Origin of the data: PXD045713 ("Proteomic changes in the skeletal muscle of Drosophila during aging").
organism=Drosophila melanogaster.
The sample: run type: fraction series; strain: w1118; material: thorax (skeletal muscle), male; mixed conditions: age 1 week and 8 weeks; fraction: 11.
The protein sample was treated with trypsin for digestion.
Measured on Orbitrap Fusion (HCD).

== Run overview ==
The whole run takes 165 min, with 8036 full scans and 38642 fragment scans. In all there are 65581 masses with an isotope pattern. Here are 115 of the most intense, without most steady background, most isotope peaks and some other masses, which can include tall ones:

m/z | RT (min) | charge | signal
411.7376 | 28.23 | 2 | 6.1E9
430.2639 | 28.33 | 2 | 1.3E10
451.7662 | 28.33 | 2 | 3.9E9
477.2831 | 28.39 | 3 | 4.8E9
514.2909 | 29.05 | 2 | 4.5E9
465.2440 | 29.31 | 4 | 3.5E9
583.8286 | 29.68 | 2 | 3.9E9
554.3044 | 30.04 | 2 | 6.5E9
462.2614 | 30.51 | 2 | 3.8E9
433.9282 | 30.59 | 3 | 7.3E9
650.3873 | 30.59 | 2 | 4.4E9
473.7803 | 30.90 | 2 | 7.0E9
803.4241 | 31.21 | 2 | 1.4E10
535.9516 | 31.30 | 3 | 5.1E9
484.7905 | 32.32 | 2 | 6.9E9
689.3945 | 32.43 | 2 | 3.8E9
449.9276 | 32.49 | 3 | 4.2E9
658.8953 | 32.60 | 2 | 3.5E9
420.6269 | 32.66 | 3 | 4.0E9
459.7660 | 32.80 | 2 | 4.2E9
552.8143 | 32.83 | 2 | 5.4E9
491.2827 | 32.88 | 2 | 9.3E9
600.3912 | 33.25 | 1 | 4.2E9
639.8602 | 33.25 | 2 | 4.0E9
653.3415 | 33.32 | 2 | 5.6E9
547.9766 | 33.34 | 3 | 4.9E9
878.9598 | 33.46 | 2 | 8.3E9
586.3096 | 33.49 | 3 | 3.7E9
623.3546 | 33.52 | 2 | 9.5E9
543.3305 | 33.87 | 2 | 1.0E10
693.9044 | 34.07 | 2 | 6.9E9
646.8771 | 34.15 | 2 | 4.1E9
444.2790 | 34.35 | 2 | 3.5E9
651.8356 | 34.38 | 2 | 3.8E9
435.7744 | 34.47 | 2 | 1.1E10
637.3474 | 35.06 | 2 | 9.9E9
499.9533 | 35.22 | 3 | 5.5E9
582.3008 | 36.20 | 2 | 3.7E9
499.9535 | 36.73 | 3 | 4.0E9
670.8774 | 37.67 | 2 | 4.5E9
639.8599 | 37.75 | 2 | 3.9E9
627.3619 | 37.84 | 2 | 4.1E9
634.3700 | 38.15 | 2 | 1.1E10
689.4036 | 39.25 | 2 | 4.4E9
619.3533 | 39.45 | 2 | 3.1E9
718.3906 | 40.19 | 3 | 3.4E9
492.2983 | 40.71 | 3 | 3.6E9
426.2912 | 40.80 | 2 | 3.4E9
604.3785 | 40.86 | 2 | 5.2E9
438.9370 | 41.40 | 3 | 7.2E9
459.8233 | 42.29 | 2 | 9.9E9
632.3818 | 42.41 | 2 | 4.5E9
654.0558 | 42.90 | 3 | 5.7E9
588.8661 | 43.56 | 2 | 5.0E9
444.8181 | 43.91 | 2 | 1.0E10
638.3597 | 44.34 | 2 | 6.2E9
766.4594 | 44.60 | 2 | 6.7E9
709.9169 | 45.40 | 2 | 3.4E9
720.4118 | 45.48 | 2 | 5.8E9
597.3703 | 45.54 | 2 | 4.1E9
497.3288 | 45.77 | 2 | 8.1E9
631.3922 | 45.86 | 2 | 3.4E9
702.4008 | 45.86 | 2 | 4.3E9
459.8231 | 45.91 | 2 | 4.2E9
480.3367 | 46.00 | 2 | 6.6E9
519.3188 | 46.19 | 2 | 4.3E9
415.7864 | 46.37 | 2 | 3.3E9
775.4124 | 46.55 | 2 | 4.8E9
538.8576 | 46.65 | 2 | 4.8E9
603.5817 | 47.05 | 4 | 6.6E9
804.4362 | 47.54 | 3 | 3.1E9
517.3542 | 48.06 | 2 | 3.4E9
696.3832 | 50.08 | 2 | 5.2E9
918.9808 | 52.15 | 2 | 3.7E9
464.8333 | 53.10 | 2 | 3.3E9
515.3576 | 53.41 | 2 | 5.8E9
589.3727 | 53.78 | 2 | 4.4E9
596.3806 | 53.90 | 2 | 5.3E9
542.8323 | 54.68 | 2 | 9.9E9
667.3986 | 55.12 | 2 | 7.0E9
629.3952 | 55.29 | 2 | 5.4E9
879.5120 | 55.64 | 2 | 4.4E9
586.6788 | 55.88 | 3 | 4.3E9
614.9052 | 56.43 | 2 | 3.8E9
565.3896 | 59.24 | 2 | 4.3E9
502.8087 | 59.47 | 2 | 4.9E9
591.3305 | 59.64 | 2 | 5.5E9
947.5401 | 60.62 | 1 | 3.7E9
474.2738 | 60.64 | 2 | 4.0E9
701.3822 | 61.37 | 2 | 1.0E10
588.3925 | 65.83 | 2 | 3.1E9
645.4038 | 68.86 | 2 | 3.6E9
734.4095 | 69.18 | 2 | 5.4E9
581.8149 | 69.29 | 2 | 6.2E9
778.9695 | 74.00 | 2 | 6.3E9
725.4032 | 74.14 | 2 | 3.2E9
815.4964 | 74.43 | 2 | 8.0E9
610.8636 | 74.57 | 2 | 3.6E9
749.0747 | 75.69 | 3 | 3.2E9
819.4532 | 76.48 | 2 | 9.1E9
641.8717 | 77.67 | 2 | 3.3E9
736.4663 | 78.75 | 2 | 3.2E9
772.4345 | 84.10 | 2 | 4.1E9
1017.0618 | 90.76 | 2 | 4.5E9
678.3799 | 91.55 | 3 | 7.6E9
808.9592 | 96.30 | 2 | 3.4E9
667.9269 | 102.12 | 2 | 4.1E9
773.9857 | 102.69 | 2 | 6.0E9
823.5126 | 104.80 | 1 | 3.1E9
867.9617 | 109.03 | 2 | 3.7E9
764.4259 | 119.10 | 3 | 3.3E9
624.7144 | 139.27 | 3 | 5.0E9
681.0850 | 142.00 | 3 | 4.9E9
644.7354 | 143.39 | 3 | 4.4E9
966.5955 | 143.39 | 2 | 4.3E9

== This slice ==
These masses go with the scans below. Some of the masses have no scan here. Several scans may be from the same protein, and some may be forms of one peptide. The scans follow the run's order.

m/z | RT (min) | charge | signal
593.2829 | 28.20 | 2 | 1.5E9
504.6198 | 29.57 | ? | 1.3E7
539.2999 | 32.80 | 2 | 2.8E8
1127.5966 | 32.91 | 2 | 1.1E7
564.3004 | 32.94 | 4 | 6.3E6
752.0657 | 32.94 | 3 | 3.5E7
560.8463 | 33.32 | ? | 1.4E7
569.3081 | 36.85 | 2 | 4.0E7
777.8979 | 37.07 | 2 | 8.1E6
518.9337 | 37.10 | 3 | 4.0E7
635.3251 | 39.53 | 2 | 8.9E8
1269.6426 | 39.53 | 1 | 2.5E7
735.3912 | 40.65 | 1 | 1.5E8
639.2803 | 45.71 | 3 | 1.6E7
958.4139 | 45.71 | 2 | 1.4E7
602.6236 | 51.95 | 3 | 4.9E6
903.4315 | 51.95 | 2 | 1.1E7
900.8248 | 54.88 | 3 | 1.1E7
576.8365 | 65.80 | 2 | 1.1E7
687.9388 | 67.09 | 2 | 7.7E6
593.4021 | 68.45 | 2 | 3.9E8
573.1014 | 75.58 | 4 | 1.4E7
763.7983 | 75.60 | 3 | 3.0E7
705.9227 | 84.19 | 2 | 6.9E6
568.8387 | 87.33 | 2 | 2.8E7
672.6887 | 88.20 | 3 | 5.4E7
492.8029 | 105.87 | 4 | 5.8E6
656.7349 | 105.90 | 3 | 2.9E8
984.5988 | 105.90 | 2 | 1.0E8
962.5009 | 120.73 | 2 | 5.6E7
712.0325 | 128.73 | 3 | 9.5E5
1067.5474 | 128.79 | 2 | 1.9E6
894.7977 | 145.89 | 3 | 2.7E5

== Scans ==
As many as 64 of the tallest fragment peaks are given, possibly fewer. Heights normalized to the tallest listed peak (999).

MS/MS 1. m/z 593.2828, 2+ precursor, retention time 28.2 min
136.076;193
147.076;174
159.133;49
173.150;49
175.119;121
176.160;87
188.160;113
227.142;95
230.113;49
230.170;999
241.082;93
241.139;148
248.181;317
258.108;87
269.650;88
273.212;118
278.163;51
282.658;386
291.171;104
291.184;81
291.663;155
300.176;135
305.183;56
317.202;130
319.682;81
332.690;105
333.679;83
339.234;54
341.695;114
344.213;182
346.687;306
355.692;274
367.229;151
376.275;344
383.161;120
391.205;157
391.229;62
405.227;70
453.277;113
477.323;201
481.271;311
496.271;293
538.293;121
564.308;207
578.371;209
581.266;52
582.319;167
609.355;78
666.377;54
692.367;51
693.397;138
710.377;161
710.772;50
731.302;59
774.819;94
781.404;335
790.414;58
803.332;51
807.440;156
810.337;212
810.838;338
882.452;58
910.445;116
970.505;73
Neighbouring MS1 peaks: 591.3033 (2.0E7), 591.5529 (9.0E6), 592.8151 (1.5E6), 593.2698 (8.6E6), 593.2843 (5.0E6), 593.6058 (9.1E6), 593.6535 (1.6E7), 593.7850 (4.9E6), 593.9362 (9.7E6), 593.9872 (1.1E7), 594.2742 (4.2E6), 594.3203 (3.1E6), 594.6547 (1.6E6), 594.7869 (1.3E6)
Fragment assignments: y1 147.076; b1 367.229; b2 496.271; b3 609.355; b4 666.377; b5 781.404; b5^2 391.205; b6 910.445; y2-H2O 258.108; a1 339.234; a6 882.452; cleaved tag 230.170
Possible sequences:
* (tmt)-HELGDEEQ 0.85
* something else 0.15
Protein: Rab GDP dissociation inhibitor (Gdi, Q9VLB7)

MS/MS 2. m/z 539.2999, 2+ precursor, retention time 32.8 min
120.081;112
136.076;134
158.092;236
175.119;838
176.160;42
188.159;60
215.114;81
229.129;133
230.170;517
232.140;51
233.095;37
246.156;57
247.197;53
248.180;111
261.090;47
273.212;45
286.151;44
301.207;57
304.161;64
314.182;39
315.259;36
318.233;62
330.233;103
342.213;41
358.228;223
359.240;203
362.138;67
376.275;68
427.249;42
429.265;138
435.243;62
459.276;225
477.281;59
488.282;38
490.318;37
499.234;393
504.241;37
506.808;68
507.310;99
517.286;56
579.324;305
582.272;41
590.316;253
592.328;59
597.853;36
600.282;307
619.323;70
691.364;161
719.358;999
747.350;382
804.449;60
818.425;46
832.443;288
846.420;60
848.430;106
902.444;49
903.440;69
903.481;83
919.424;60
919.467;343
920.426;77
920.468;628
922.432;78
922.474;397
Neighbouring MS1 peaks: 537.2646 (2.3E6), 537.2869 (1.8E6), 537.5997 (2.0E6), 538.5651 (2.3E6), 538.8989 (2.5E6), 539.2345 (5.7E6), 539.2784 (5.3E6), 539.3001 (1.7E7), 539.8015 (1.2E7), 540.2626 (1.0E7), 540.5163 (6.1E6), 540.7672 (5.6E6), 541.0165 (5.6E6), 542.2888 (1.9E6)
Fragment assignments: y1 175.119; y2 246.156; y3 359.240; y4 488.282; y5 619.323; b1 358.228; b2 459.276; b3 590.316; b4 719.358; b5 832.443; b6 903.481; y1-NH3 158.092; y2-NH3 229.129; y3-NH3 342.213; a1 330.233; a4 691.364; a5 804.449; internal TME 362.138; cleaved tag 230.170
Possible sequences:
* (tmt)-QTMELAR 0.99
Protein: Ubiquilin-like protein (Ubqn, Q9VWD9)

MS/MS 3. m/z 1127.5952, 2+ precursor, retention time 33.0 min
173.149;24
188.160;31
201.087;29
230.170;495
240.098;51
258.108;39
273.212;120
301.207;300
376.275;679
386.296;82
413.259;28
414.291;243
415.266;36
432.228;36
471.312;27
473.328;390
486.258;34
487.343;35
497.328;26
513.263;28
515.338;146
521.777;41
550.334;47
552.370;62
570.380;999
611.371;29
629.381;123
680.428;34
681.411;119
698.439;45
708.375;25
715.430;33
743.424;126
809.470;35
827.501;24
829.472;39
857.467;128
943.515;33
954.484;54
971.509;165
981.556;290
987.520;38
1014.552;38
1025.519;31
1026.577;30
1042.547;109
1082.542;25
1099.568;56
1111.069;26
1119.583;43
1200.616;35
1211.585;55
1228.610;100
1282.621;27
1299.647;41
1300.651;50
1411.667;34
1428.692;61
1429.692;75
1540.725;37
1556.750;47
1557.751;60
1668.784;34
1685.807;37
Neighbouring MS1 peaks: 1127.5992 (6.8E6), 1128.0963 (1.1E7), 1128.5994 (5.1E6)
Fragment assignments: y1 376.275; y2 473.328; y3 570.380; y4 698.439; y7 1026.577; b1 301.207; b2 414.291; b3 515.338; b4 629.381; b5 743.424; b6 857.467; b7 971.509; b8 1042.547; b9 1099.568; b10 1228.610; b11 1299.647; b12 1428.692; b13 1556.750; y3-H2O 552.370; y4-H2O 680.428; y4-NH3 681.411; y5-NH3 809.470; b3-H2O 497.328; b4-H2O 611.371; b7-NH3 954.484; b8-NH3 1025.519; b9-NH3 1082.542; b10-NH3 1211.585; b11-NH3 1282.621; b12-NH3 1411.667; a1 273.212; a2 386.296; a3 487.343; a5 715.430; a6 829.472; a7 943.515; a8 1014.552; a10 1200.616; internal EA 201.087; internal EQ-H2O 240.098; internal EQ 258.108; cleaved tag 230.170; b11 13C 1300.651; b12 13C 1429.692; b13 13C 1557.751
Possible sequences:
* (tmt)-ALTNNNNAGEAEQQPPK(tmt) 0.99
Protein: Regulator of chromosome condensation (Rcc1, P25171)

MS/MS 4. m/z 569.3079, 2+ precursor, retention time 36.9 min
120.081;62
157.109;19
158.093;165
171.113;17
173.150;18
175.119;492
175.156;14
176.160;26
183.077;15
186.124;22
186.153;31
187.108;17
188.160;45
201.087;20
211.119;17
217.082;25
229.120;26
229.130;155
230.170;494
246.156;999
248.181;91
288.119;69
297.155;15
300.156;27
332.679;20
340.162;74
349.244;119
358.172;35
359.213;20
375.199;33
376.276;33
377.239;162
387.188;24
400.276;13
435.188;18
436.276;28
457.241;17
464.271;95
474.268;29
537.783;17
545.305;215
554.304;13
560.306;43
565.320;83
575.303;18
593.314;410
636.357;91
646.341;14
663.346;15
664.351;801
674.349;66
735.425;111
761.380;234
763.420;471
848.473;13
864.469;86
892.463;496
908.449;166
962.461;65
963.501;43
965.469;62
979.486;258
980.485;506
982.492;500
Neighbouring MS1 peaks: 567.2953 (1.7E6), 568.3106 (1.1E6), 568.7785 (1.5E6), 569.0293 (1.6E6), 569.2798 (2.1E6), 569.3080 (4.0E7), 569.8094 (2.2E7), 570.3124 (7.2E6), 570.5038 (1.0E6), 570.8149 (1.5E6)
Fragment assignments: y1 175.119; y2 246.156; y3 375.199; y4 474.268; y5 545.305; y6 674.349; y7 761.380; b1 377.239; b2 464.271; b3 593.314; b4 664.351; b5 763.420; b6 892.463; b7 963.501; y1-H2O 157.109; y1-NH3 158.093; y2-NH3 229.130; y3-NH3 358.172; y4-NH3 457.241; b3-H2O 575.303; b4-H2O 646.341; a1 349.244; a2 436.276; a3 565.320; a4 636.357; a5 735.425; a6 864.469; prec-H2O^2 560.306; internal AV 171.113; internal EA-H2O 183.077; internal EA 201.087; internal SE 217.082; internal VE 229.120; internal SEA 288.119; internal EAV 300.156; internal SEAV 387.188; immonium F 120.081; cleaved tag 230.170
Possible sequences:
* (tmt)-FSEAVEAR 0.99
Protein: Mannosyl-oligosaccharide alpha-1,2-mannosidase IA (alpha-Man-Ia, P53624)

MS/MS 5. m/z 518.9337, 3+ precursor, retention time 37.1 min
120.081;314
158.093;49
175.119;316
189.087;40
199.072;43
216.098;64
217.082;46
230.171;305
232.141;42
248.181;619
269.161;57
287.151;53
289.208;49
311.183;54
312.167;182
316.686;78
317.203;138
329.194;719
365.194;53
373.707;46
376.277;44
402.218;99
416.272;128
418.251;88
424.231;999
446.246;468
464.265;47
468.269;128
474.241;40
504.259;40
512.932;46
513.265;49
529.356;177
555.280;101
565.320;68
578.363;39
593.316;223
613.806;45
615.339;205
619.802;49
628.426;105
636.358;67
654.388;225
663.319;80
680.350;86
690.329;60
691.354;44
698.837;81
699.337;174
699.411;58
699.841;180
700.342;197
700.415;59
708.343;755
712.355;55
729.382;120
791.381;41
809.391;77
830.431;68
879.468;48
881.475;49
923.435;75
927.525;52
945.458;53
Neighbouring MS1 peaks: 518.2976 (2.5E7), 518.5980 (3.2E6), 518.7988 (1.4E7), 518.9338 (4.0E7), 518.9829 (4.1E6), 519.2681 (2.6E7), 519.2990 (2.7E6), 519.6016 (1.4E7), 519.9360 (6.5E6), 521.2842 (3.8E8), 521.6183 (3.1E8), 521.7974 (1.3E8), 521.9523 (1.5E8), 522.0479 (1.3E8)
Fragment assignments: y1 175.119; y2 232.141; y3 329.194; y5^2 316.686; y6^2 373.707; y7^2 424.231; y9^2 555.280; y10^2 619.802; b1 317.203; b2 446.246; b3 593.316; b4 708.343; b5 809.391; b6 923.435; b8^2 613.806; y1-NH3 158.093; y3-H2O 311.183; y3-NH3 312.167; y4-NH3 468.269; y5-NH3 615.339; y6-NH3 729.382; y6-NH3^2 365.194; y7-NH3 830.431; y8-NH3 945.458; b4-H2O 690.329; b5-H2O 791.381; a1 289.208; a2 418.251; a3 565.320; a4 680.350; prec-H2O^3 512.932; internal DT-CO 189.087; internal DT-H2O 199.072; internal TN 216.098; internal DT 217.082; immonium F 120.081; cleaved tag 230.171; prec-H2O^3 13C 513.265
Possible sequences:
* (tmt)-SEFDTNFRPGR 0.99
Protein: Galectin (galectin, Q9VPI6)

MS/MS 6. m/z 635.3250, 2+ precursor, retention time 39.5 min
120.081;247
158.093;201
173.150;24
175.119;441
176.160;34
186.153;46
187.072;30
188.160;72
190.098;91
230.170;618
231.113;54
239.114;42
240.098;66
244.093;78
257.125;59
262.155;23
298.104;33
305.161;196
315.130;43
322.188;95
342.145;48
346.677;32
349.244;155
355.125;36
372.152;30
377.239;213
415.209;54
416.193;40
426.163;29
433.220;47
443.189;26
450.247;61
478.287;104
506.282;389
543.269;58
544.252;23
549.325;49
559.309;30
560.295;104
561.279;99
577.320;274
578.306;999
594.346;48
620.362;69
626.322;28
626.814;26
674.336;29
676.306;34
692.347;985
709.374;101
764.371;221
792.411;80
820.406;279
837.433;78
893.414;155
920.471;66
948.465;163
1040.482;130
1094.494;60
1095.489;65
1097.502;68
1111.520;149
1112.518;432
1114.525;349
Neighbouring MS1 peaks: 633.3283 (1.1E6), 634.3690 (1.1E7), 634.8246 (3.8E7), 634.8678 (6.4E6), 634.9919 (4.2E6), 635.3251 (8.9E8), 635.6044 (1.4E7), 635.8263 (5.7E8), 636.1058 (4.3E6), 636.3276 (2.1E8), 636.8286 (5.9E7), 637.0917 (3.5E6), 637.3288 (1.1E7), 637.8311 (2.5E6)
Fragment assignments: y1 175.119; y2 322.188; y3 450.247; y4 578.306; y6 764.371; y7 893.414; b1 377.239; b2 506.282; b3 577.320; b4 692.347; b5 820.406; b6 948.465; y1-NH3 158.093; y2-NH3 305.161; y3-NH3 433.220; y4-H2O 560.295; y4-NH3 561.279; y5-NH3 676.306; b3-H2O 559.309; b4-H2O 674.336; a1 349.244; a2 478.287; a3 549.325; a5 792.411; a6 920.471; prec-H2O^2 626.322; prec-NH3^2 626.814; internal AD 187.072; internal DQ 244.093; internal QQ 257.125; internal ADQ 315.130; internal DQQ 372.152; internal ADQQ 443.189; immonium F 120.081; cleaved tag 230.170
Possible sequences:
* (tmt)-FEADQQFR 0.99
Protein: NADH dehydrogenase [ubiquinone] 1 beta subcomplex subunit 10 (ND-PDSW, Q9VQR2)

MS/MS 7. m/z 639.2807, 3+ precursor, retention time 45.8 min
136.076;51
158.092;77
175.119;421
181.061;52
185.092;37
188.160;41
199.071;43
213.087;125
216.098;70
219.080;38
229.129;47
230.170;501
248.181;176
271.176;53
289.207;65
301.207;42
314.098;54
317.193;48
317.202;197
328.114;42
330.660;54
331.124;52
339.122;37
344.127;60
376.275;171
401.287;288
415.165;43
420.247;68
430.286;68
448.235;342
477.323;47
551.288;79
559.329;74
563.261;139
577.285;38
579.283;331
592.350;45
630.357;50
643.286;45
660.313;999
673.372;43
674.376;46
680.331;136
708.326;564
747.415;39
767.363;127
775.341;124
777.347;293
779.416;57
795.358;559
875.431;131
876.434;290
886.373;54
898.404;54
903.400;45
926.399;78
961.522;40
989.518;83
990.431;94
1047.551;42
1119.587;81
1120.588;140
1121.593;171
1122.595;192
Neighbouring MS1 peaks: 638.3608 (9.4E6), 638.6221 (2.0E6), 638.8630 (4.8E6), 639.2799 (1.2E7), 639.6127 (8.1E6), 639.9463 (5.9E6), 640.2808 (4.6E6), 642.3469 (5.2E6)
Fragment assignments: y1 175.119; y3 317.193; y5 563.261; y6 660.313; y6^2 330.660; y7 775.341; y8 903.400; y9 990.431; b1 317.202; b3 579.283; b4 708.326; b5 795.358; b6 926.399; y1-NH3 158.092; y2-NH3 229.129; y6-NH3 643.286; y8-NH3 886.373; b5-H2O 777.347; a1 289.207; a2 420.247; a3 551.288; a4 680.331; a5 767.363; a6 898.404; internal DP-CO 185.092; internal DP 213.087; internal SQ 216.098; internal SM 219.080; internal DPD 328.114; internal SQD 331.124; internal PDM 344.127; internal PDMA 415.165; cleaved tag 230.170
Possible sequences:
* (tmt)-SMMESMSQDPDMAAR 0.99
Protein: Ubiquilin-like protein (Ubqn, Q9VWD9)

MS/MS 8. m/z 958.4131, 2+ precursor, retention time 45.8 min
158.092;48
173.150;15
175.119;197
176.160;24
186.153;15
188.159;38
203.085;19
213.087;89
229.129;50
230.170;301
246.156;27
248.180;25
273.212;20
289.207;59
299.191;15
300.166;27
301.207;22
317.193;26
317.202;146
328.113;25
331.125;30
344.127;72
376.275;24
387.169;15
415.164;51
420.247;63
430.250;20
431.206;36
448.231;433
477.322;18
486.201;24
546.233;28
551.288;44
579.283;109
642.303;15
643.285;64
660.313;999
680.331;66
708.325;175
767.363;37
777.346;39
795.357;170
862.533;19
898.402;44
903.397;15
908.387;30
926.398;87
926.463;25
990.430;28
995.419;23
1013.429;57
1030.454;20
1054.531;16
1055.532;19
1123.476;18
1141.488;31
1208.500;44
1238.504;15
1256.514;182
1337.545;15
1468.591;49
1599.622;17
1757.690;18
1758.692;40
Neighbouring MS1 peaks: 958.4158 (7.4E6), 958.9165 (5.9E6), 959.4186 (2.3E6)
Same neutral mass as scan 7, in a different charge state and at about the same time. Shared peaks include scan 7's b4, b5, b6, y1, y3, y6, y8 and y9.
Fragment assignments: y1 175.119; y2 246.156; y3 317.193; y4 448.231; y6 660.313; y8 903.397; y9 990.430; y11 1208.500; y12 1337.545; b1 317.202; b3 579.283; b4 708.325; b5 795.357; b6 926.398; b7 1013.429; b8 1141.488; b9 1256.514; b11 1468.591; b12 1599.622; y1-NH3 158.092; y2-NH3 229.129; y3-NH3 300.166; y4-NH3 431.206; y5-NH3 546.233; y6-H2O 642.303; y6-NH3 643.285; b5-H2O 777.346; b6-H2O 908.387; b7-H2O 995.419; b8-H2O 1123.476; b9-H2O 1238.504; a1 289.207; a2 420.247; a3 551.288; a4 680.331; a5 767.363; a6 898.402; internal MA 203.085; internal DP 213.087; internal DPD 328.113; internal SQD 331.125; internal PDM 344.127; internal PDMA 415.164; internal PDMAA 486.201; cleaved tag 230.170
Possible sequences:
* (tmt)-SMMESMSQDPDMAAR 0.99
Protein: Ubiquilin-like protein (Ubqn, Q9VWD9)

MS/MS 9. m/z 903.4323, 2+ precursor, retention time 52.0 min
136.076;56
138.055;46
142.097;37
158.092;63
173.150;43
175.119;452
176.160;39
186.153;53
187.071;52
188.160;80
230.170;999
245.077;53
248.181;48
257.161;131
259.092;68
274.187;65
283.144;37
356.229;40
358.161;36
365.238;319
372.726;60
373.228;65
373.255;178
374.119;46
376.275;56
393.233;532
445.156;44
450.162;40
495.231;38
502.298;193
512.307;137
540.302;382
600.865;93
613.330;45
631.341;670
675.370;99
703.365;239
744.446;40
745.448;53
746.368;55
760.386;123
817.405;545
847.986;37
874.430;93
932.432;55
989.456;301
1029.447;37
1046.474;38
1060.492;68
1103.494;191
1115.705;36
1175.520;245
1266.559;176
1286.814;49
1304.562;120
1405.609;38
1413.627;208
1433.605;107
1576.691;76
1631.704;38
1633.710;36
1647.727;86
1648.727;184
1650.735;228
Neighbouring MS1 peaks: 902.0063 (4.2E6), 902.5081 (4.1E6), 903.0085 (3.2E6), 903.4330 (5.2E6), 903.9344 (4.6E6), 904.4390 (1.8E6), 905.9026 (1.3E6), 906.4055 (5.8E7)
Fragment assignments: y1 175.119; y2 274.187; y3 373.255; y4 502.298; y5 631.341; y6 746.368; y7 817.405; y8 932.432; y9 1046.474; y10 1103.494; y11 1266.559; y12 1413.627; b1 393.233; b2 540.302; b3 703.365; b4 760.386; b5 874.430; b6 989.456; b7 1060.492; b8 1175.520; b9 1304.562; b10 1433.605; y1-NH3 158.092; y2-NH3 257.161; y3-NH3 356.229; y5-H2O 613.330; y9-NH3 1029.447; a1 365.238; a2 512.307; a3 675.370; a10 1405.609; internal DA 187.071; internal DE 245.077; internal EE 259.092; internal EEV 358.161; internal DEE 374.119; internal ADEE 445.156; internal YGND 450.162; immonium Y 136.076; cleaved tag 230.170
Possible sequences:
* (tmt)-YFYGNDADEEVVR 0.99
Protein: Protein gone early (goe, Q9XZ14)

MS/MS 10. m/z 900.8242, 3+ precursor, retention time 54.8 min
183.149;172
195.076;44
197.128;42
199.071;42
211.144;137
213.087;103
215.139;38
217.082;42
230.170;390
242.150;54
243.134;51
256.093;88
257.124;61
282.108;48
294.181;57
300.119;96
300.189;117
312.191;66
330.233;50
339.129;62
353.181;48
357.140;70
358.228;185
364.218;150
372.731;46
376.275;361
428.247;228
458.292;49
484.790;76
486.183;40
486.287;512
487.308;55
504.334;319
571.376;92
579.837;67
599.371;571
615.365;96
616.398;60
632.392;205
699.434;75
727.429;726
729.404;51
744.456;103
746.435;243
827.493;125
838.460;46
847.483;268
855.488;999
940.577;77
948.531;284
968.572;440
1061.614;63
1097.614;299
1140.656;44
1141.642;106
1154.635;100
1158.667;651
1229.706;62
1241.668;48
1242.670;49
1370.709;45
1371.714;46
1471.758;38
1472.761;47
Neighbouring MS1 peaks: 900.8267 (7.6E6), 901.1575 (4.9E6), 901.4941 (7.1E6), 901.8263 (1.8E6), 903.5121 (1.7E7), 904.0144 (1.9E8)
Fragment assignments: y1 376.275; y2 504.334; y3 632.392; y4 746.435; y5 847.483; y6 948.531; y7 1061.614; y8 1158.667; y8^2 579.837; y9 1229.706; b1 358.228; b2 486.287; b3 599.371; b4 727.429; b5 855.488; b6 968.572; b7 1097.614; b8 1154.635; b9 1241.668; b10 1370.709; b11 1471.758; y2-NH3 487.308; y4-NH3 729.404; y8-H2O 1140.656; y8-NH3 1141.642; b5-NH3 838.460; a1 330.233; a2 458.292; a3 571.376; a4 699.434; a5 827.493; a6 940.577; internal PL-CO 183.149; internal LT-H2O 197.128; internal SE-H2O 199.071; internal PL 211.144; internal LT 215.139; internal SE 217.082; internal QL 242.150; internal IE 243.134; internal QQ 257.124; internal PLT-H2O 294.181; internal PLT 312.191; cleaved tag 230.170; b9 13C 1242.670; b10 13C 1371.714; b11 13C 1472.761
Possible sequences:
* (tmt)-QQLQQIEGSETAPLTTNQQK(tmt) 0.99
Protein: Protein gone early (goe, Q9XZ14)

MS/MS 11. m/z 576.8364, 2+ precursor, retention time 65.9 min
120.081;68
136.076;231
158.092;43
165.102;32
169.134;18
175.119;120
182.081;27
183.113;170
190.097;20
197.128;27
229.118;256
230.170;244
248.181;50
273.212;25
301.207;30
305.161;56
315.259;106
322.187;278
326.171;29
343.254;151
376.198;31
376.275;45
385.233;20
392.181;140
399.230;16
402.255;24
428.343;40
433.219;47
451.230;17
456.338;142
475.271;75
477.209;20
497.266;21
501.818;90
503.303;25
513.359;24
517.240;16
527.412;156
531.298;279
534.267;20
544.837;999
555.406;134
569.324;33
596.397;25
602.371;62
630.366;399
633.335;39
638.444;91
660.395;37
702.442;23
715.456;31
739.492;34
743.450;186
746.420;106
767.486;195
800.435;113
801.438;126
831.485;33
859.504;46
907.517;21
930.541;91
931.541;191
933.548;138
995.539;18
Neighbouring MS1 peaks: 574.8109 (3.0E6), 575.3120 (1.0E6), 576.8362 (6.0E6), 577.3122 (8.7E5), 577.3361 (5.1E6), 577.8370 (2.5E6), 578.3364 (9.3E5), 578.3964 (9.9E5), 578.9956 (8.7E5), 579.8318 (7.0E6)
Fragment assignments: y1 175.119; y2 322.187; y3 451.230; b1 343.254; b2 456.338; b3 555.406; b4 702.442; b5 831.485; y1-NH3 158.092; y2-NH3 305.161; y3-H2O 433.219; y4-CH4SO 534.267; y5-CH4SO 633.335; y6-CH4SO 746.420; b4-CH4SO 638.444; b5-CH4SO 767.486; a1 315.259; a2 428.343; a3 527.412; prec-CH4SO^2 544.837; immonium F 120.081; cleaved tag 230.170
Possible sequences:
* (tmt)-IIVM(ox)EFR 0.99
Protein: Peptide deformylase (CG31373, Q4V5F8)

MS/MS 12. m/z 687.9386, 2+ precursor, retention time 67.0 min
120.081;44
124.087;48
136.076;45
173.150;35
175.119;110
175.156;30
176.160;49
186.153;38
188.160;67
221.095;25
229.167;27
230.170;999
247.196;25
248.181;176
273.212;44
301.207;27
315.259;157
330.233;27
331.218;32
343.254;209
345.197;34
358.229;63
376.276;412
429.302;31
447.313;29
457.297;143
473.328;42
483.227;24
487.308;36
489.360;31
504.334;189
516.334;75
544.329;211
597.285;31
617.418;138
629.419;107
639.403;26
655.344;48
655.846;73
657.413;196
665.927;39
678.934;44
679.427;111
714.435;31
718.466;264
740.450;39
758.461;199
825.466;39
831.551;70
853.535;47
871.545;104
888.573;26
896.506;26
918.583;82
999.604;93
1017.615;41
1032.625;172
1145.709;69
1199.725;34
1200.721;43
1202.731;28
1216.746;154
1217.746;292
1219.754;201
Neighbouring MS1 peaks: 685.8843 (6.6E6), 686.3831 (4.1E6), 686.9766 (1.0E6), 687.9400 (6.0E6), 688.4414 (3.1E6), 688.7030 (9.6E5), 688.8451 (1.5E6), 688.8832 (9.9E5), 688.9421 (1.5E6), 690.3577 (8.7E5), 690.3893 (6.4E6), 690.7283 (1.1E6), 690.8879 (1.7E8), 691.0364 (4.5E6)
Fragment assignments: y1 376.276; y2 504.334; y3 617.418; y4 718.466; y5 831.551; y6 918.583; y7 1032.625; b1 343.254; b2 457.297; b3 544.329; b4 657.413; b5 758.461; b6 871.545; b7 999.604; y2-NH3 487.308; b4-H2O 639.403; b5-H2O 740.450; b6-H2O 853.535; a1 315.259; a2 429.302; a3 516.334; a4 629.419; prec-H2O^2 678.934; prec-NH3^2 679.427; cleaved tag 230.170
Possible sequences:
* (tmt)-LNSITLQK(tmt) 0.99
Protein: Conserved oligomeric Golgi complex subunit 8 (Cog8, Q9VKH0)

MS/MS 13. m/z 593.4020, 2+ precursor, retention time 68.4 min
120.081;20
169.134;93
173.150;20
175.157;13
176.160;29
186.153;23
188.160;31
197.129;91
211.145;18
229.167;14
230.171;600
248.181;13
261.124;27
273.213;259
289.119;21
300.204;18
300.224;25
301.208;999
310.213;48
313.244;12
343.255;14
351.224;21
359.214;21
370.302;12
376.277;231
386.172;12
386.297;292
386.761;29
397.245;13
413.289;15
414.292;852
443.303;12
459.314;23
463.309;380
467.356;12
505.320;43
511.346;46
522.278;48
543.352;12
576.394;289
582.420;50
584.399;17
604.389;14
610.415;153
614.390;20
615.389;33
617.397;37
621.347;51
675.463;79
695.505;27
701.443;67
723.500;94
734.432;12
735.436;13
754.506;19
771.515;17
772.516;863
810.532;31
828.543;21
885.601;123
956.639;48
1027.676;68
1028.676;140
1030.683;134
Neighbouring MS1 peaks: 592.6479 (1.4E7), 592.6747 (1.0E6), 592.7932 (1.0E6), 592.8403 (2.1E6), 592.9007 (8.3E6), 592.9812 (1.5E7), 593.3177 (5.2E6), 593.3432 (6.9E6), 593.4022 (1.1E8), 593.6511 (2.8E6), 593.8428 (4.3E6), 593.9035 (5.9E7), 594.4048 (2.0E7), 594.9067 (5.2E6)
Fragment assignments: y1 376.277; y2 463.309; y3 576.394; y4 675.463; y5 772.516; y5^2 386.761; y6 885.601; y6^2 443.303; b1 301.208; b2 414.292; b3 511.346; b4 610.415; b5 723.500; b6 810.532; y5-H2O 754.506; a1 273.213; a2 386.297; a4 582.420; a5 695.505; prec-H2O^2 584.399; internal PV-CO 169.134; internal PV 197.129; internal LP 211.145; internal LPV 310.213; internal PVIS 397.245; cleaved tag 230.171
Possible sequences:
* (tmt)-ALPVISK(tmt) 0.99
Protein: Eukaryotic translation initiation factor 3 subunit C (eIF3c, A1ZAX1)

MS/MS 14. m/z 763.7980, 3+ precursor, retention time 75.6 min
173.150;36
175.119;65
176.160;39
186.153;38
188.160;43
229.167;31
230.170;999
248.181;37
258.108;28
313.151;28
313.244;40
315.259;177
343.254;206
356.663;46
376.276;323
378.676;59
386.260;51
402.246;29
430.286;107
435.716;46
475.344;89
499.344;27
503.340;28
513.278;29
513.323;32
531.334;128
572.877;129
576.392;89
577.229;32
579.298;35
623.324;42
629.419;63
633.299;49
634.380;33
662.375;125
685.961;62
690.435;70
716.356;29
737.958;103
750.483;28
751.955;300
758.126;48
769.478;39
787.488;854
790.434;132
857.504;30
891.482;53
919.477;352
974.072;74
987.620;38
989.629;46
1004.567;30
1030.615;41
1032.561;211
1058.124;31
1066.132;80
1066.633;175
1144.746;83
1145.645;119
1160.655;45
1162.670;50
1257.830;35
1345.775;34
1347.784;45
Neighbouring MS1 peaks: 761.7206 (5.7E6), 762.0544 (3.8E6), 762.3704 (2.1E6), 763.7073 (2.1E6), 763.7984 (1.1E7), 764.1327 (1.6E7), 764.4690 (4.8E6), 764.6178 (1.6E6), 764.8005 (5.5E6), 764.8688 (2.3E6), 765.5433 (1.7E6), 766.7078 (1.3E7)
Fragment assignments: y1 376.276; y2 475.344; y3 576.392; y4 690.435; y5 787.488; y6 1144.746; y6^2 572.877; y7 1257.830; y7^2 629.419; y8^2 685.961; y9^2 750.483; y13^2 974.072; b1 343.254; b2 430.286; b3 531.334; b4 662.375; b5 790.434; b6 919.477; b7 1032.561; b8 1145.645; b9^2 751.955; b11^2 857.504; y5-H2O 769.478; b3-H2O 513.323; a1 315.259; a3 503.340; a4 634.380; a6 891.482; a7 1004.567; prec-NH3^3 758.126; internal QE 258.108; internal PNT 313.151; cleaved tag 230.170
Possible sequences:
* (tmt)-ISTMQEIIK(tmt)PNTVK(tmt) 0.99
Protein: FI02090p (Dmel\CG5001, Q9VPY9)

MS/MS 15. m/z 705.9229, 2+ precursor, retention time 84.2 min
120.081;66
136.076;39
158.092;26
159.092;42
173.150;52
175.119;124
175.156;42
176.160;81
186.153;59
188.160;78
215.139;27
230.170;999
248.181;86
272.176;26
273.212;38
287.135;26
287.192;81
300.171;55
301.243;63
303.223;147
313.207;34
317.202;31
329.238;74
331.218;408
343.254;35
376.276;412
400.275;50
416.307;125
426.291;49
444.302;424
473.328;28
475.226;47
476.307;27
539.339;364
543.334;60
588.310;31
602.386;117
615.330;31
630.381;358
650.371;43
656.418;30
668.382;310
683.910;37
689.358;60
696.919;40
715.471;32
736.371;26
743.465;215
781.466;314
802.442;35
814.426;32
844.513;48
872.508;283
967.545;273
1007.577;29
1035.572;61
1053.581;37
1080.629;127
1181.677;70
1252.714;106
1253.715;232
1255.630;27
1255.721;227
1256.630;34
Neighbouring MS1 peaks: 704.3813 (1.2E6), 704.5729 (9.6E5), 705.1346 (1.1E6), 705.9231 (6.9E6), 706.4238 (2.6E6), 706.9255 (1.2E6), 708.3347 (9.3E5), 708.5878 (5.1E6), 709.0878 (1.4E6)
Fragment assignments: y1 376.276; y2 539.339; y3 668.382; y4 781.466; y5 967.545; y6 1080.629; b1 331.218; b2 444.302; b3 630.381; b4 743.465; b5 872.508; b6 1035.572; y3-H2O 650.371; b2-H2O 426.291; a1 303.223; a2 416.307; a3 602.386; a4 715.471; a5 844.513; a6 1007.577; prec-H2O^2 696.919; internal LW-CO 272.176; internal LW 300.171; immonium Y 136.076; immonium W 159.092; cleaved tag 230.170
Possible sequences:
* (tmt)-TLWLEYK(tmt) 0.99
Protein: BTB-protein-VII, isoform G (BtbVII, B7Z045)

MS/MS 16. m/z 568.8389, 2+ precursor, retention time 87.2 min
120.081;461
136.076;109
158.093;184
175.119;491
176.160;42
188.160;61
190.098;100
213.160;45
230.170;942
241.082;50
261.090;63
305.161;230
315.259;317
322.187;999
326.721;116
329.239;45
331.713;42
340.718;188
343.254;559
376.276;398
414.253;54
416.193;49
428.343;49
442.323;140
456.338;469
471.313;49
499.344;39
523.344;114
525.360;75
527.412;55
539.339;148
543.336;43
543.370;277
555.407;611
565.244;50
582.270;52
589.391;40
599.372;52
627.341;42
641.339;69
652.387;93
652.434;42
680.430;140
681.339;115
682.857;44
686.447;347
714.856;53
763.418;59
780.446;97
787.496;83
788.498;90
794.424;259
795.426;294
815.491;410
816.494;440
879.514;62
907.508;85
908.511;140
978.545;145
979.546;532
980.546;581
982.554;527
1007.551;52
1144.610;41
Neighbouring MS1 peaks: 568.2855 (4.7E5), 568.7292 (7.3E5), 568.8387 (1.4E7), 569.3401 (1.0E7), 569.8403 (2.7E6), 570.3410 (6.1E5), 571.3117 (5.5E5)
Against scan 11, this peptide measures about 16.00 Da lighter. The peaks in common include that scan's b1, b2, b3, y1 and y2. Moved by the same mass: scan 11's b4 to 686.447, b5 to 815.491.
Fragment assignments: y1 175.119; y2 322.187; y4 582.270; y5 681.339; y6 794.424; b1 343.254; b2 456.338; b3 555.407; b4 686.447; b5 815.491; y1-NH3 158.093; y2-NH3 305.161; y4-NH3 565.244; a1 315.259; a2 428.343; a3 527.412; a5 787.496; internal IV 213.160; internal ME 261.090; immonium F 120.081; cleaved tag 230.170
Possible sequences:
* (tmt)-IIVMEFR 0.99
Protein: Peptide deformylase (CG31373, Q4V5F8)

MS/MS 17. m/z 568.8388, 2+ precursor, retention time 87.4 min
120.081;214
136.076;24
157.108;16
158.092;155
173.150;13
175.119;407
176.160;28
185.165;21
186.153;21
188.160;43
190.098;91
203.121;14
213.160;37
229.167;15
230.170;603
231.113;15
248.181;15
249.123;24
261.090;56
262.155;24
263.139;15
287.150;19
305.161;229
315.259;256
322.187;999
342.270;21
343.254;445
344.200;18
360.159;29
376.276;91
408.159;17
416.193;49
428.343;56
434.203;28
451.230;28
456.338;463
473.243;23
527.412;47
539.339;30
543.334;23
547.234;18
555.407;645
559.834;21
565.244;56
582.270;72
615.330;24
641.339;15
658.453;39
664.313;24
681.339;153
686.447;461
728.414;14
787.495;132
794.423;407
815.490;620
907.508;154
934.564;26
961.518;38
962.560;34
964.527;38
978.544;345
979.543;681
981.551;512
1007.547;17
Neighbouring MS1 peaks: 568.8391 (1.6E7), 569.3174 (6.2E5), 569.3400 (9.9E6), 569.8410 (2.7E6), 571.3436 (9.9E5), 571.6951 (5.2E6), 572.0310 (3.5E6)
The same precursor as scan 16 and at about the same time. The peaks in common include that scan's b3, b4, b5, y1, y2, y4, y5 and y6.
Fragment assignments: y1 175.119; y2 322.187; y3 451.230; y4 582.270; y5 681.339; y6 794.423; b1 343.254; b2 456.338; b3 555.407; b4 686.447; b5 815.490; b6 962.560; y1-H2O 157.108; y1-NH3 158.092; y2-NH3 305.161; y3-NH3 434.203; y4-NH3 565.244; y5-NH3 664.313; a1 315.259; a2 428.343; a3 527.412; a4 658.453; a5 787.495; a6 934.564; prec-H2O^2 559.834; internal IV-CO 185.165; internal IV 213.160; internal ME 261.090; internal IVM 344.200; internal VME 360.159; internal MEF 408.159; internal IVME 473.243; immonium F 120.081; cleaved tag 230.170
Possible sequences:
* (tmt)-IIVMEFR 0.99
Protein: Peptide deformylase (CG31373, Q4V5F8)

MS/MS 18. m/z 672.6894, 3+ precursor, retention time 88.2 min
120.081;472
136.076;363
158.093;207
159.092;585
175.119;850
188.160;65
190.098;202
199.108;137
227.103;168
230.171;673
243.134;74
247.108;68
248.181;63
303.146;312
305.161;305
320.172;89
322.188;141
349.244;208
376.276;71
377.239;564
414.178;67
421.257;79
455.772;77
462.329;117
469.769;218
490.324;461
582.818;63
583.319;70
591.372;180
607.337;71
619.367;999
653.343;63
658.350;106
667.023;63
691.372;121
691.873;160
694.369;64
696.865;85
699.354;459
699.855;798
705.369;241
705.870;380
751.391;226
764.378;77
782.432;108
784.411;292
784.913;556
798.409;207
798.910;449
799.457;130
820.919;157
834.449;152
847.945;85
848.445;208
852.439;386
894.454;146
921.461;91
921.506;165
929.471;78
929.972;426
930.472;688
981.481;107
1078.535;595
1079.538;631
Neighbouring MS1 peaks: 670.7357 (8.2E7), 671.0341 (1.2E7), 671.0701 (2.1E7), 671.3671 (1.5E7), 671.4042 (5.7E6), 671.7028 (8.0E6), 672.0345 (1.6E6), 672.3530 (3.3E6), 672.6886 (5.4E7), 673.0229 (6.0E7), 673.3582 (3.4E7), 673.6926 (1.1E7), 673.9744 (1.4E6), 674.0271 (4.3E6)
Fragment assignments: y1 175.119; y2 322.188; y3 421.257; y4 607.337; y5 694.369; y6 751.391; y7 852.439; y8 981.481; y9 1078.535; y11^2 699.354; b1 377.239; b2 490.324; b3 619.367; b4 782.432; b5^2 469.769; b7^2 582.818; b10^2 705.369; b11^2 798.409; b12^2 847.945; y1-NH3 158.093; y2-NH3 305.161; b5-NH3 921.506; b9-NH3^2 653.343; a1 349.244; a2 462.329; a3 591.372; prec-NH3^3 667.023; internal PE-CO 199.108; internal PE 227.103; internal IE 243.134; internal YR 320.172; immonium F 120.081; immonium Y 136.076; immonium W 159.092; cleaved tag 230.171; b7^2 13C 583.319; b10^2 13C 705.870; y9 13C 1079.538
Possible sequences:
* (tmt)-FIEYRPETGSWVFR 0.99
Protein: Nuclear pore complex protein Nup98-Nup96 (Nup98-96, Q9VCH5)

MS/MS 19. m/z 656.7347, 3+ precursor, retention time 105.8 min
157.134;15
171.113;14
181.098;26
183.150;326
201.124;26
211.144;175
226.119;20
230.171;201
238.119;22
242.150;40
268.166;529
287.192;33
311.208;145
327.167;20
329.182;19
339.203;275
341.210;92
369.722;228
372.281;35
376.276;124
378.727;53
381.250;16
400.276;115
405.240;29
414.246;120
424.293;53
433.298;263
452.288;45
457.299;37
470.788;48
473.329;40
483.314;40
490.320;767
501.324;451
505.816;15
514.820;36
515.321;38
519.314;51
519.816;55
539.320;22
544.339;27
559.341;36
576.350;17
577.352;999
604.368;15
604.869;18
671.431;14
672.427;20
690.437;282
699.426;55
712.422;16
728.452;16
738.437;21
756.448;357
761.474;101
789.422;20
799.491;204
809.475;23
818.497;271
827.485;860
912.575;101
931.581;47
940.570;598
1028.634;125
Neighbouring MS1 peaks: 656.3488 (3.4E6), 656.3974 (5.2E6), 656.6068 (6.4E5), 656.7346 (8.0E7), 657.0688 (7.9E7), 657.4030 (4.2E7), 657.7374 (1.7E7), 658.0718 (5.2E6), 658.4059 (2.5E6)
Fragment assignments: y1 376.276; y2 433.298; y3 490.320; y4 577.352; y5 690.437; y6 761.474; y7 818.497; y8 931.581; y9 1028.634; y9^2 514.820; b1 287.192; b2 400.276; b3 501.324; b5 699.426; b6 756.448; b7 827.485; b8 940.570; y4-H2O 559.341; y5-H2O 672.427; y9-H2O^2 505.816; b3-H2O 483.314; b6-H2O 738.437; b7-H2O 809.475; a2 372.281; a3 473.329; a5 671.431; a6 728.452; a7 799.491; a8 912.575; internal LG 171.113; internal LP-CO 183.150; internal LS 201.124; internal LP 211.144; internal GAL 242.150; internal PLG 268.166; internal PTGA 327.167; internal GALS 329.182; internal GALP 339.203; internal LPLG 381.250; internal PLGAL 452.288; internal PLGALS 539.320; cleaved tag 230.171; y9^2 13C 515.321
Possible sequences:
* (tmt)-GLTPTGALPLGALSGGK(tmt) 0.99
Protein: Serine/threonine-protein phosphatase 2B catalytic subunit 2 (Pp2B-14D, Q27889) (or a close relative)

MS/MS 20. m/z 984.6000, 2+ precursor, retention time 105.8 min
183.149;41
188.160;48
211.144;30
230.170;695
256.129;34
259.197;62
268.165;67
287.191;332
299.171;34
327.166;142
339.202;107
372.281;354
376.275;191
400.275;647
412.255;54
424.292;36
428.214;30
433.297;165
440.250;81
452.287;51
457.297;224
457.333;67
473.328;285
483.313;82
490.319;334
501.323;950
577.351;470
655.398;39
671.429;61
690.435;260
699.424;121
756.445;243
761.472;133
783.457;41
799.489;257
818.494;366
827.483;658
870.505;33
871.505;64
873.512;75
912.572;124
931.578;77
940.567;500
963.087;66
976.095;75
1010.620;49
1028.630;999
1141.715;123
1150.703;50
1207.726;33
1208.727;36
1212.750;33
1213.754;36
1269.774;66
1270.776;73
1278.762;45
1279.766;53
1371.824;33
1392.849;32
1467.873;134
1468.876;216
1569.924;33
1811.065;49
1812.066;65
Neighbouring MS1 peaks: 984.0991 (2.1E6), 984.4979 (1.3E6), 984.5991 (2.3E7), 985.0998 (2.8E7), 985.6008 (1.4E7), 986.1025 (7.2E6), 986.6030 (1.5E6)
Same neutral mass as scan 19, in a different charge state and at about the same time. Recurring here: that scan's y2, y3, y4, y5, y6, y7, y8 and y9.
Fragment assignments: y1 376.275; y2 433.297; y3 490.319; y4 577.351; y5 690.435; y6 761.472; y7 818.494; y8 931.578; y9 1028.630; y10 1141.715; y11 1212.750; y12 1269.774; y14 1467.873; b1 287.191; b2 400.275; b3 501.323; b5 699.424; b6 756.445; b7 827.483; b8 940.567; b10 1150.703; b11 1207.726; b12 1278.762; y9-H2O 1010.620; b3-H2O 483.313; a1 259.197; a2 372.281; a3 473.328; a5 671.429; a7 799.489; a8 912.572; internal LP-CO 183.149; internal LP 211.144; internal PTG 256.129; internal PLG 268.165; internal PTGA 327.166; internal GALP 339.202; internal PTGAL 440.250; internal PLGAL 452.287; cleaved tag 230.170; b11 13C 1208.727; y11 13C 1213.754; y12 13C 1270.776; b12 13C 1279.766; y14 13C 1468.876
Possible sequences:
* (tmt)-GLTPTGALPLGALSGGK(tmt) 0.99
Protein: Serine/threonine-protein phosphatase 2B catalytic subunit 2 (Pp2B-14D, Q27889) (or a close relative)

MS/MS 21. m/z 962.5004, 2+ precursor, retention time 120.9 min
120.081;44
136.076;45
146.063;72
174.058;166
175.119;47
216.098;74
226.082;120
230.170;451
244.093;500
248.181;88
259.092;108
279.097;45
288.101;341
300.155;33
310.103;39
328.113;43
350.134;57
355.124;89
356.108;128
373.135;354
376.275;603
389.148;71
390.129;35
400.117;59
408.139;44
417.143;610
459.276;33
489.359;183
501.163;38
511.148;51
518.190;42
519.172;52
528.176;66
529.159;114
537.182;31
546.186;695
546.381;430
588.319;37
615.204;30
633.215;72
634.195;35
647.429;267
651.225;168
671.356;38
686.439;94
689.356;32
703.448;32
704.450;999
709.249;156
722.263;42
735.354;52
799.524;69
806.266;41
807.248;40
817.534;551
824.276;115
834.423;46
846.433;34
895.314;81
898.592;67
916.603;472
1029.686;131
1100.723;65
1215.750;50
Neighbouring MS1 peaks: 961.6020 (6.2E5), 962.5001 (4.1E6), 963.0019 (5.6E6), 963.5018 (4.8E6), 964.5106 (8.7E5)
Fragment assignments: y1 376.275; y2 489.359; y3 546.381; y4 647.429; y5 704.450; y6 817.534; y7 916.603; y8 1029.686; y9 1100.723; y10 1215.750; b1 174.058; b2 288.101; b3 417.143; b4 546.186; b5 709.249; b6 824.276; b7 895.314; y5-H2O 686.439; y6-H2O 799.524; y7-H2O 898.592; b3-NH3 400.117; b4-H2O 528.176; b4-NH3 529.159; b6-H2O 806.266; b6-NH3 807.248; a1 146.063; a3 389.148; a4 518.190; internal GTG 216.098; internal NE-H2O 226.082; internal NE 244.093; internal EE 259.092; internal YD 279.097; internal DAI 300.155; internal YDA 350.134; internal NEE-H2O 355.124; internal NEE 373.135; internal EYD-H2O 390.129; internal EYD 408.139; internal EEYD 537.182; immonium Y 136.076; cleaved tag 230.170
Possible sequences:
* (ac)-MNEEYDAIVLGTGLK(tmt) 0.99
Protein: Rab GDP dissociation inhibitor (Gdi, Q9VLB7)

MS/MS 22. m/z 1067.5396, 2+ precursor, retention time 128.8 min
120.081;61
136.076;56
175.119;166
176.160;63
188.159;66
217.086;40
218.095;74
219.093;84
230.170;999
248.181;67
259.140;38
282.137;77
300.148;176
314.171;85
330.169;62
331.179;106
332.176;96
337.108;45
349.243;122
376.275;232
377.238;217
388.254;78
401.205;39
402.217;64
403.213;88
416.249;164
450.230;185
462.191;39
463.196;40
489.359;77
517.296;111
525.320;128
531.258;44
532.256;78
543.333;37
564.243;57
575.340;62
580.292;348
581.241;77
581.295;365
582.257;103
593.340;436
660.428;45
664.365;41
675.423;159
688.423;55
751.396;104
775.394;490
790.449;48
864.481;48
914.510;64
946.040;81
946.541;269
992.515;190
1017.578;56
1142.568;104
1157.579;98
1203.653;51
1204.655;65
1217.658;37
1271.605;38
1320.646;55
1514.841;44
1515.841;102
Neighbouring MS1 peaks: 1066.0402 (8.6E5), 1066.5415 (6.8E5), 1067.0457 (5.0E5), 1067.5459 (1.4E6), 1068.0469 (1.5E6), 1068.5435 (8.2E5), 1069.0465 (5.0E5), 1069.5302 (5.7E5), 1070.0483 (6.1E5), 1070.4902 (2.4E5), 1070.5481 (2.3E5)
Fragment assignments: y1 175.119; y5 593.340; y9 992.515; b1 416.249; b2 517.296; b3 664.365; b4 751.396; b5 864.481; b7 1142.568; y2-NH3 259.140; a1 388.254; immonium F 120.081; immonium Y 136.076; cleaved tag 230.170
Possible sequences:
* (tmt)-WTFSLYDINGDGFITR 0.99
Protein: Uncharacterized protein, isoform A (CG42683, Q8IR92)

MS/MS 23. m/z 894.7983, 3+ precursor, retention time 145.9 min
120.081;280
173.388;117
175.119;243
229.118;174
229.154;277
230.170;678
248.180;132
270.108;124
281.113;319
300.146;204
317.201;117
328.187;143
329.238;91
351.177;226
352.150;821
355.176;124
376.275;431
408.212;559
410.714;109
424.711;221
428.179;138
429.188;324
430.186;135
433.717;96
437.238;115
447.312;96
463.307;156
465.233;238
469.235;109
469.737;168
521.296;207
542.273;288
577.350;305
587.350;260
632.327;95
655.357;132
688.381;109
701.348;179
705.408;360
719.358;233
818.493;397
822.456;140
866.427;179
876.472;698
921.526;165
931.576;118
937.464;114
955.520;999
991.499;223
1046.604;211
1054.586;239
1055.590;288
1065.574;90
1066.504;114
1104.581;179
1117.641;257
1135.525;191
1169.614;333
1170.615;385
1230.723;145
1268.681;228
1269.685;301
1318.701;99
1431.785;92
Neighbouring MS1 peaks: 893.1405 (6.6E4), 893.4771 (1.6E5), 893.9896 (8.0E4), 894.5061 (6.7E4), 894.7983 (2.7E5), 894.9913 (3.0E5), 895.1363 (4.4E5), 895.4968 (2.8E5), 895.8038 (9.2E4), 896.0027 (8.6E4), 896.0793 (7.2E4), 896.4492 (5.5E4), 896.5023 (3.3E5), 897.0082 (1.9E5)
Fragment assignments: y1 175.119; y7 876.472; y8 991.499; y9 1104.581; b1 317.201; b4 632.327; b5 719.358; b6 866.427; b7 937.464; b8 1066.504; b5-CH4SO 655.357; b5-H2O 701.348; b9-H2O 1135.525; immonium F 120.081; cleaved tag 230.170
Possible sequences:
* (tmt)-SPM(ox)ASFAESVLNVIDGPITWFR 0.90
Protein: NADH dehydrogenase [ubiquinone] 1 beta subcomplex subunit 10 (ND-PDSW, Q9VQR2)

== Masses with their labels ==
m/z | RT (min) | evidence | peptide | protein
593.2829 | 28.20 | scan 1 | (tmt)-HELGDEEQ | Gdi
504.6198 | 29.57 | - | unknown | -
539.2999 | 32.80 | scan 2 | (tmt)-QTMELAR | Ubqn
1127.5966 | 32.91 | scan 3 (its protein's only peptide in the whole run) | (tmt)-ALTNNNNAGEAEQQPPK(tmt) | Rcc1 (rests on one peptide)
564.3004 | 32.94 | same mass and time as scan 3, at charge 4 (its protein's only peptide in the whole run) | (tmt)-ALTNNNNAGEAEQQPPK(tmt) | Rcc1 (rests on one peptide)
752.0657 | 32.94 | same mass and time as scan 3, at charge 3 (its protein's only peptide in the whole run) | (tmt)-ALTNNNNAGEAEQQPPK(tmt) | Rcc1 (rests on one peptide)
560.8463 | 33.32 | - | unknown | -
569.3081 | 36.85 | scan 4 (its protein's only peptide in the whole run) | (tmt)-FSEAVEAR | alpha-Man-Ia (rests on one peptide)
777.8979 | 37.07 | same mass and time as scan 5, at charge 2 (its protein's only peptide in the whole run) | (tmt)-SEFDTNFRPGR | galectin (rests on one peptide)
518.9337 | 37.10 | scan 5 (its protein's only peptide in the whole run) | (tmt)-SEFDTNFRPGR | galectin (rests on one peptide)
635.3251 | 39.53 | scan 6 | (tmt)-FEADQQFR | ND-PDSW
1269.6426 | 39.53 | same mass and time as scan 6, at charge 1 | (tmt)-FEADQQFR | ND-PDSW
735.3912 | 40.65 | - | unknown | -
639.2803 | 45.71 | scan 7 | (tmt)-SMMESMSQDPDMAAR | Ubqn
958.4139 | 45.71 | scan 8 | (tmt)-SMMESMSQDPDMAAR | Ubqn
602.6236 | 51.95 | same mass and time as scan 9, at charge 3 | (tmt)-YFYGNDADEEVVR | goe
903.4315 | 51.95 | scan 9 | (tmt)-YFYGNDADEEVVR | goe
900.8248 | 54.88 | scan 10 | (tmt)-QQLQQIEGSETAPLTTNQQK(tmt) | goe
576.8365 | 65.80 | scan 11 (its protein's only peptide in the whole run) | (tmt)-IIVM(ox)EFR | Peptide deformylase (Q4V5F8) (rests on one peptide)
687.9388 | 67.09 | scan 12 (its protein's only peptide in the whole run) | (tmt)-LNSITLQK(tmt) | Cog8 (rests on one peptide)
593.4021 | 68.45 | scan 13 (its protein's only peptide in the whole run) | (tmt)-ALPVISK(tmt) | eIF3c (rests on one peptide)
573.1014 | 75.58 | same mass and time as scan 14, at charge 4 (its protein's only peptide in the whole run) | (tmt)-ISTMQEIIK(tmt)PNTVK(tmt) | FI02090p (Q9VPY9) (rests on one peptide)
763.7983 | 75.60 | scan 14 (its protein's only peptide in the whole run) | (tmt)-ISTMQEIIK(tmt)PNTVK(tmt) | FI02090p (Q9VPY9) (rests on one peptide)
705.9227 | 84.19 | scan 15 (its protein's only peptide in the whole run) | (tmt)-TLWLEYK(tmt) | BtbVII (rests on one peptide)
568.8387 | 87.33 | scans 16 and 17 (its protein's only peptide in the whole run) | (tmt)-IIVMEFR | Peptide deformylase (Q4V5F8) (rests on one peptide)
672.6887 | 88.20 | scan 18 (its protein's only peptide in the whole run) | (tmt)-FIEYRPETGSWVFR | Nup98-96 (rests on one peptide)
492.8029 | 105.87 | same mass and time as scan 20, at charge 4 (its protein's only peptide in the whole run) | (tmt)-GLTPTGALPLGALSGGK(tmt) | Pp2B-14D (or a close relative) (rests on one peptide)
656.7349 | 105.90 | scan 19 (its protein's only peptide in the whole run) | (tmt)-GLTPTGALPLGALSGGK(tmt) | Pp2B-14D (or a close relative) (rests on one peptide)
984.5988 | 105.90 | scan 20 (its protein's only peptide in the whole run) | (tmt)-GLTPTGALPLGALSGGK(tmt) | Pp2B-14D (or a close relative) (rests on one peptide)
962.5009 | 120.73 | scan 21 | (ac)-MNEEYDAIVLGTGLK(tmt) | Gdi
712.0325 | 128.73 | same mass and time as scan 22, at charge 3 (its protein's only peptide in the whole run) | (tmt)-WTFSLYDINGDGFITR | Uncharacterized protein, isoform A (Q8IR92) (rests on one peptide)
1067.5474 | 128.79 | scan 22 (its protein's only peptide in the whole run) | (tmt)-WTFSLYDINGDGFITR | Uncharacterized protein, isoform A (Q8IR92) (rests on one peptide)
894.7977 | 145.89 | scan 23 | (tmt)-SPM(ox)ASFAESVLNVIDGPITWFR | ND-PDSW

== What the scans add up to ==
- Scans 1 and 21: 2 peptides of Rab GDP dissociation inhibitor (Gdi, Q9VLB7). These scans cover residues 1-15 and 436-443 of its 443 residues.
- Scans 2, 7 and 8: 2 peptides of Ubiquilin-like protein (Ubqn, Q9VWD9). These scans cover residues 190-196 and 337-351 of its 547 residues.
- Scans 6 and 23: 2 peptides of NADH dehydrogenase [ubiquinone] 1 beta subcomplex subunit 10 (ND-PDSW, Q9VQR2). These scans cover residues 6-27 and 63-70 of its 159 residues.
- Scans 9 and 10: 2 peptides of Protein gone early (goe, Q9XZ14). These scans cover residues 36-55 and 339-351 of its 879 residues.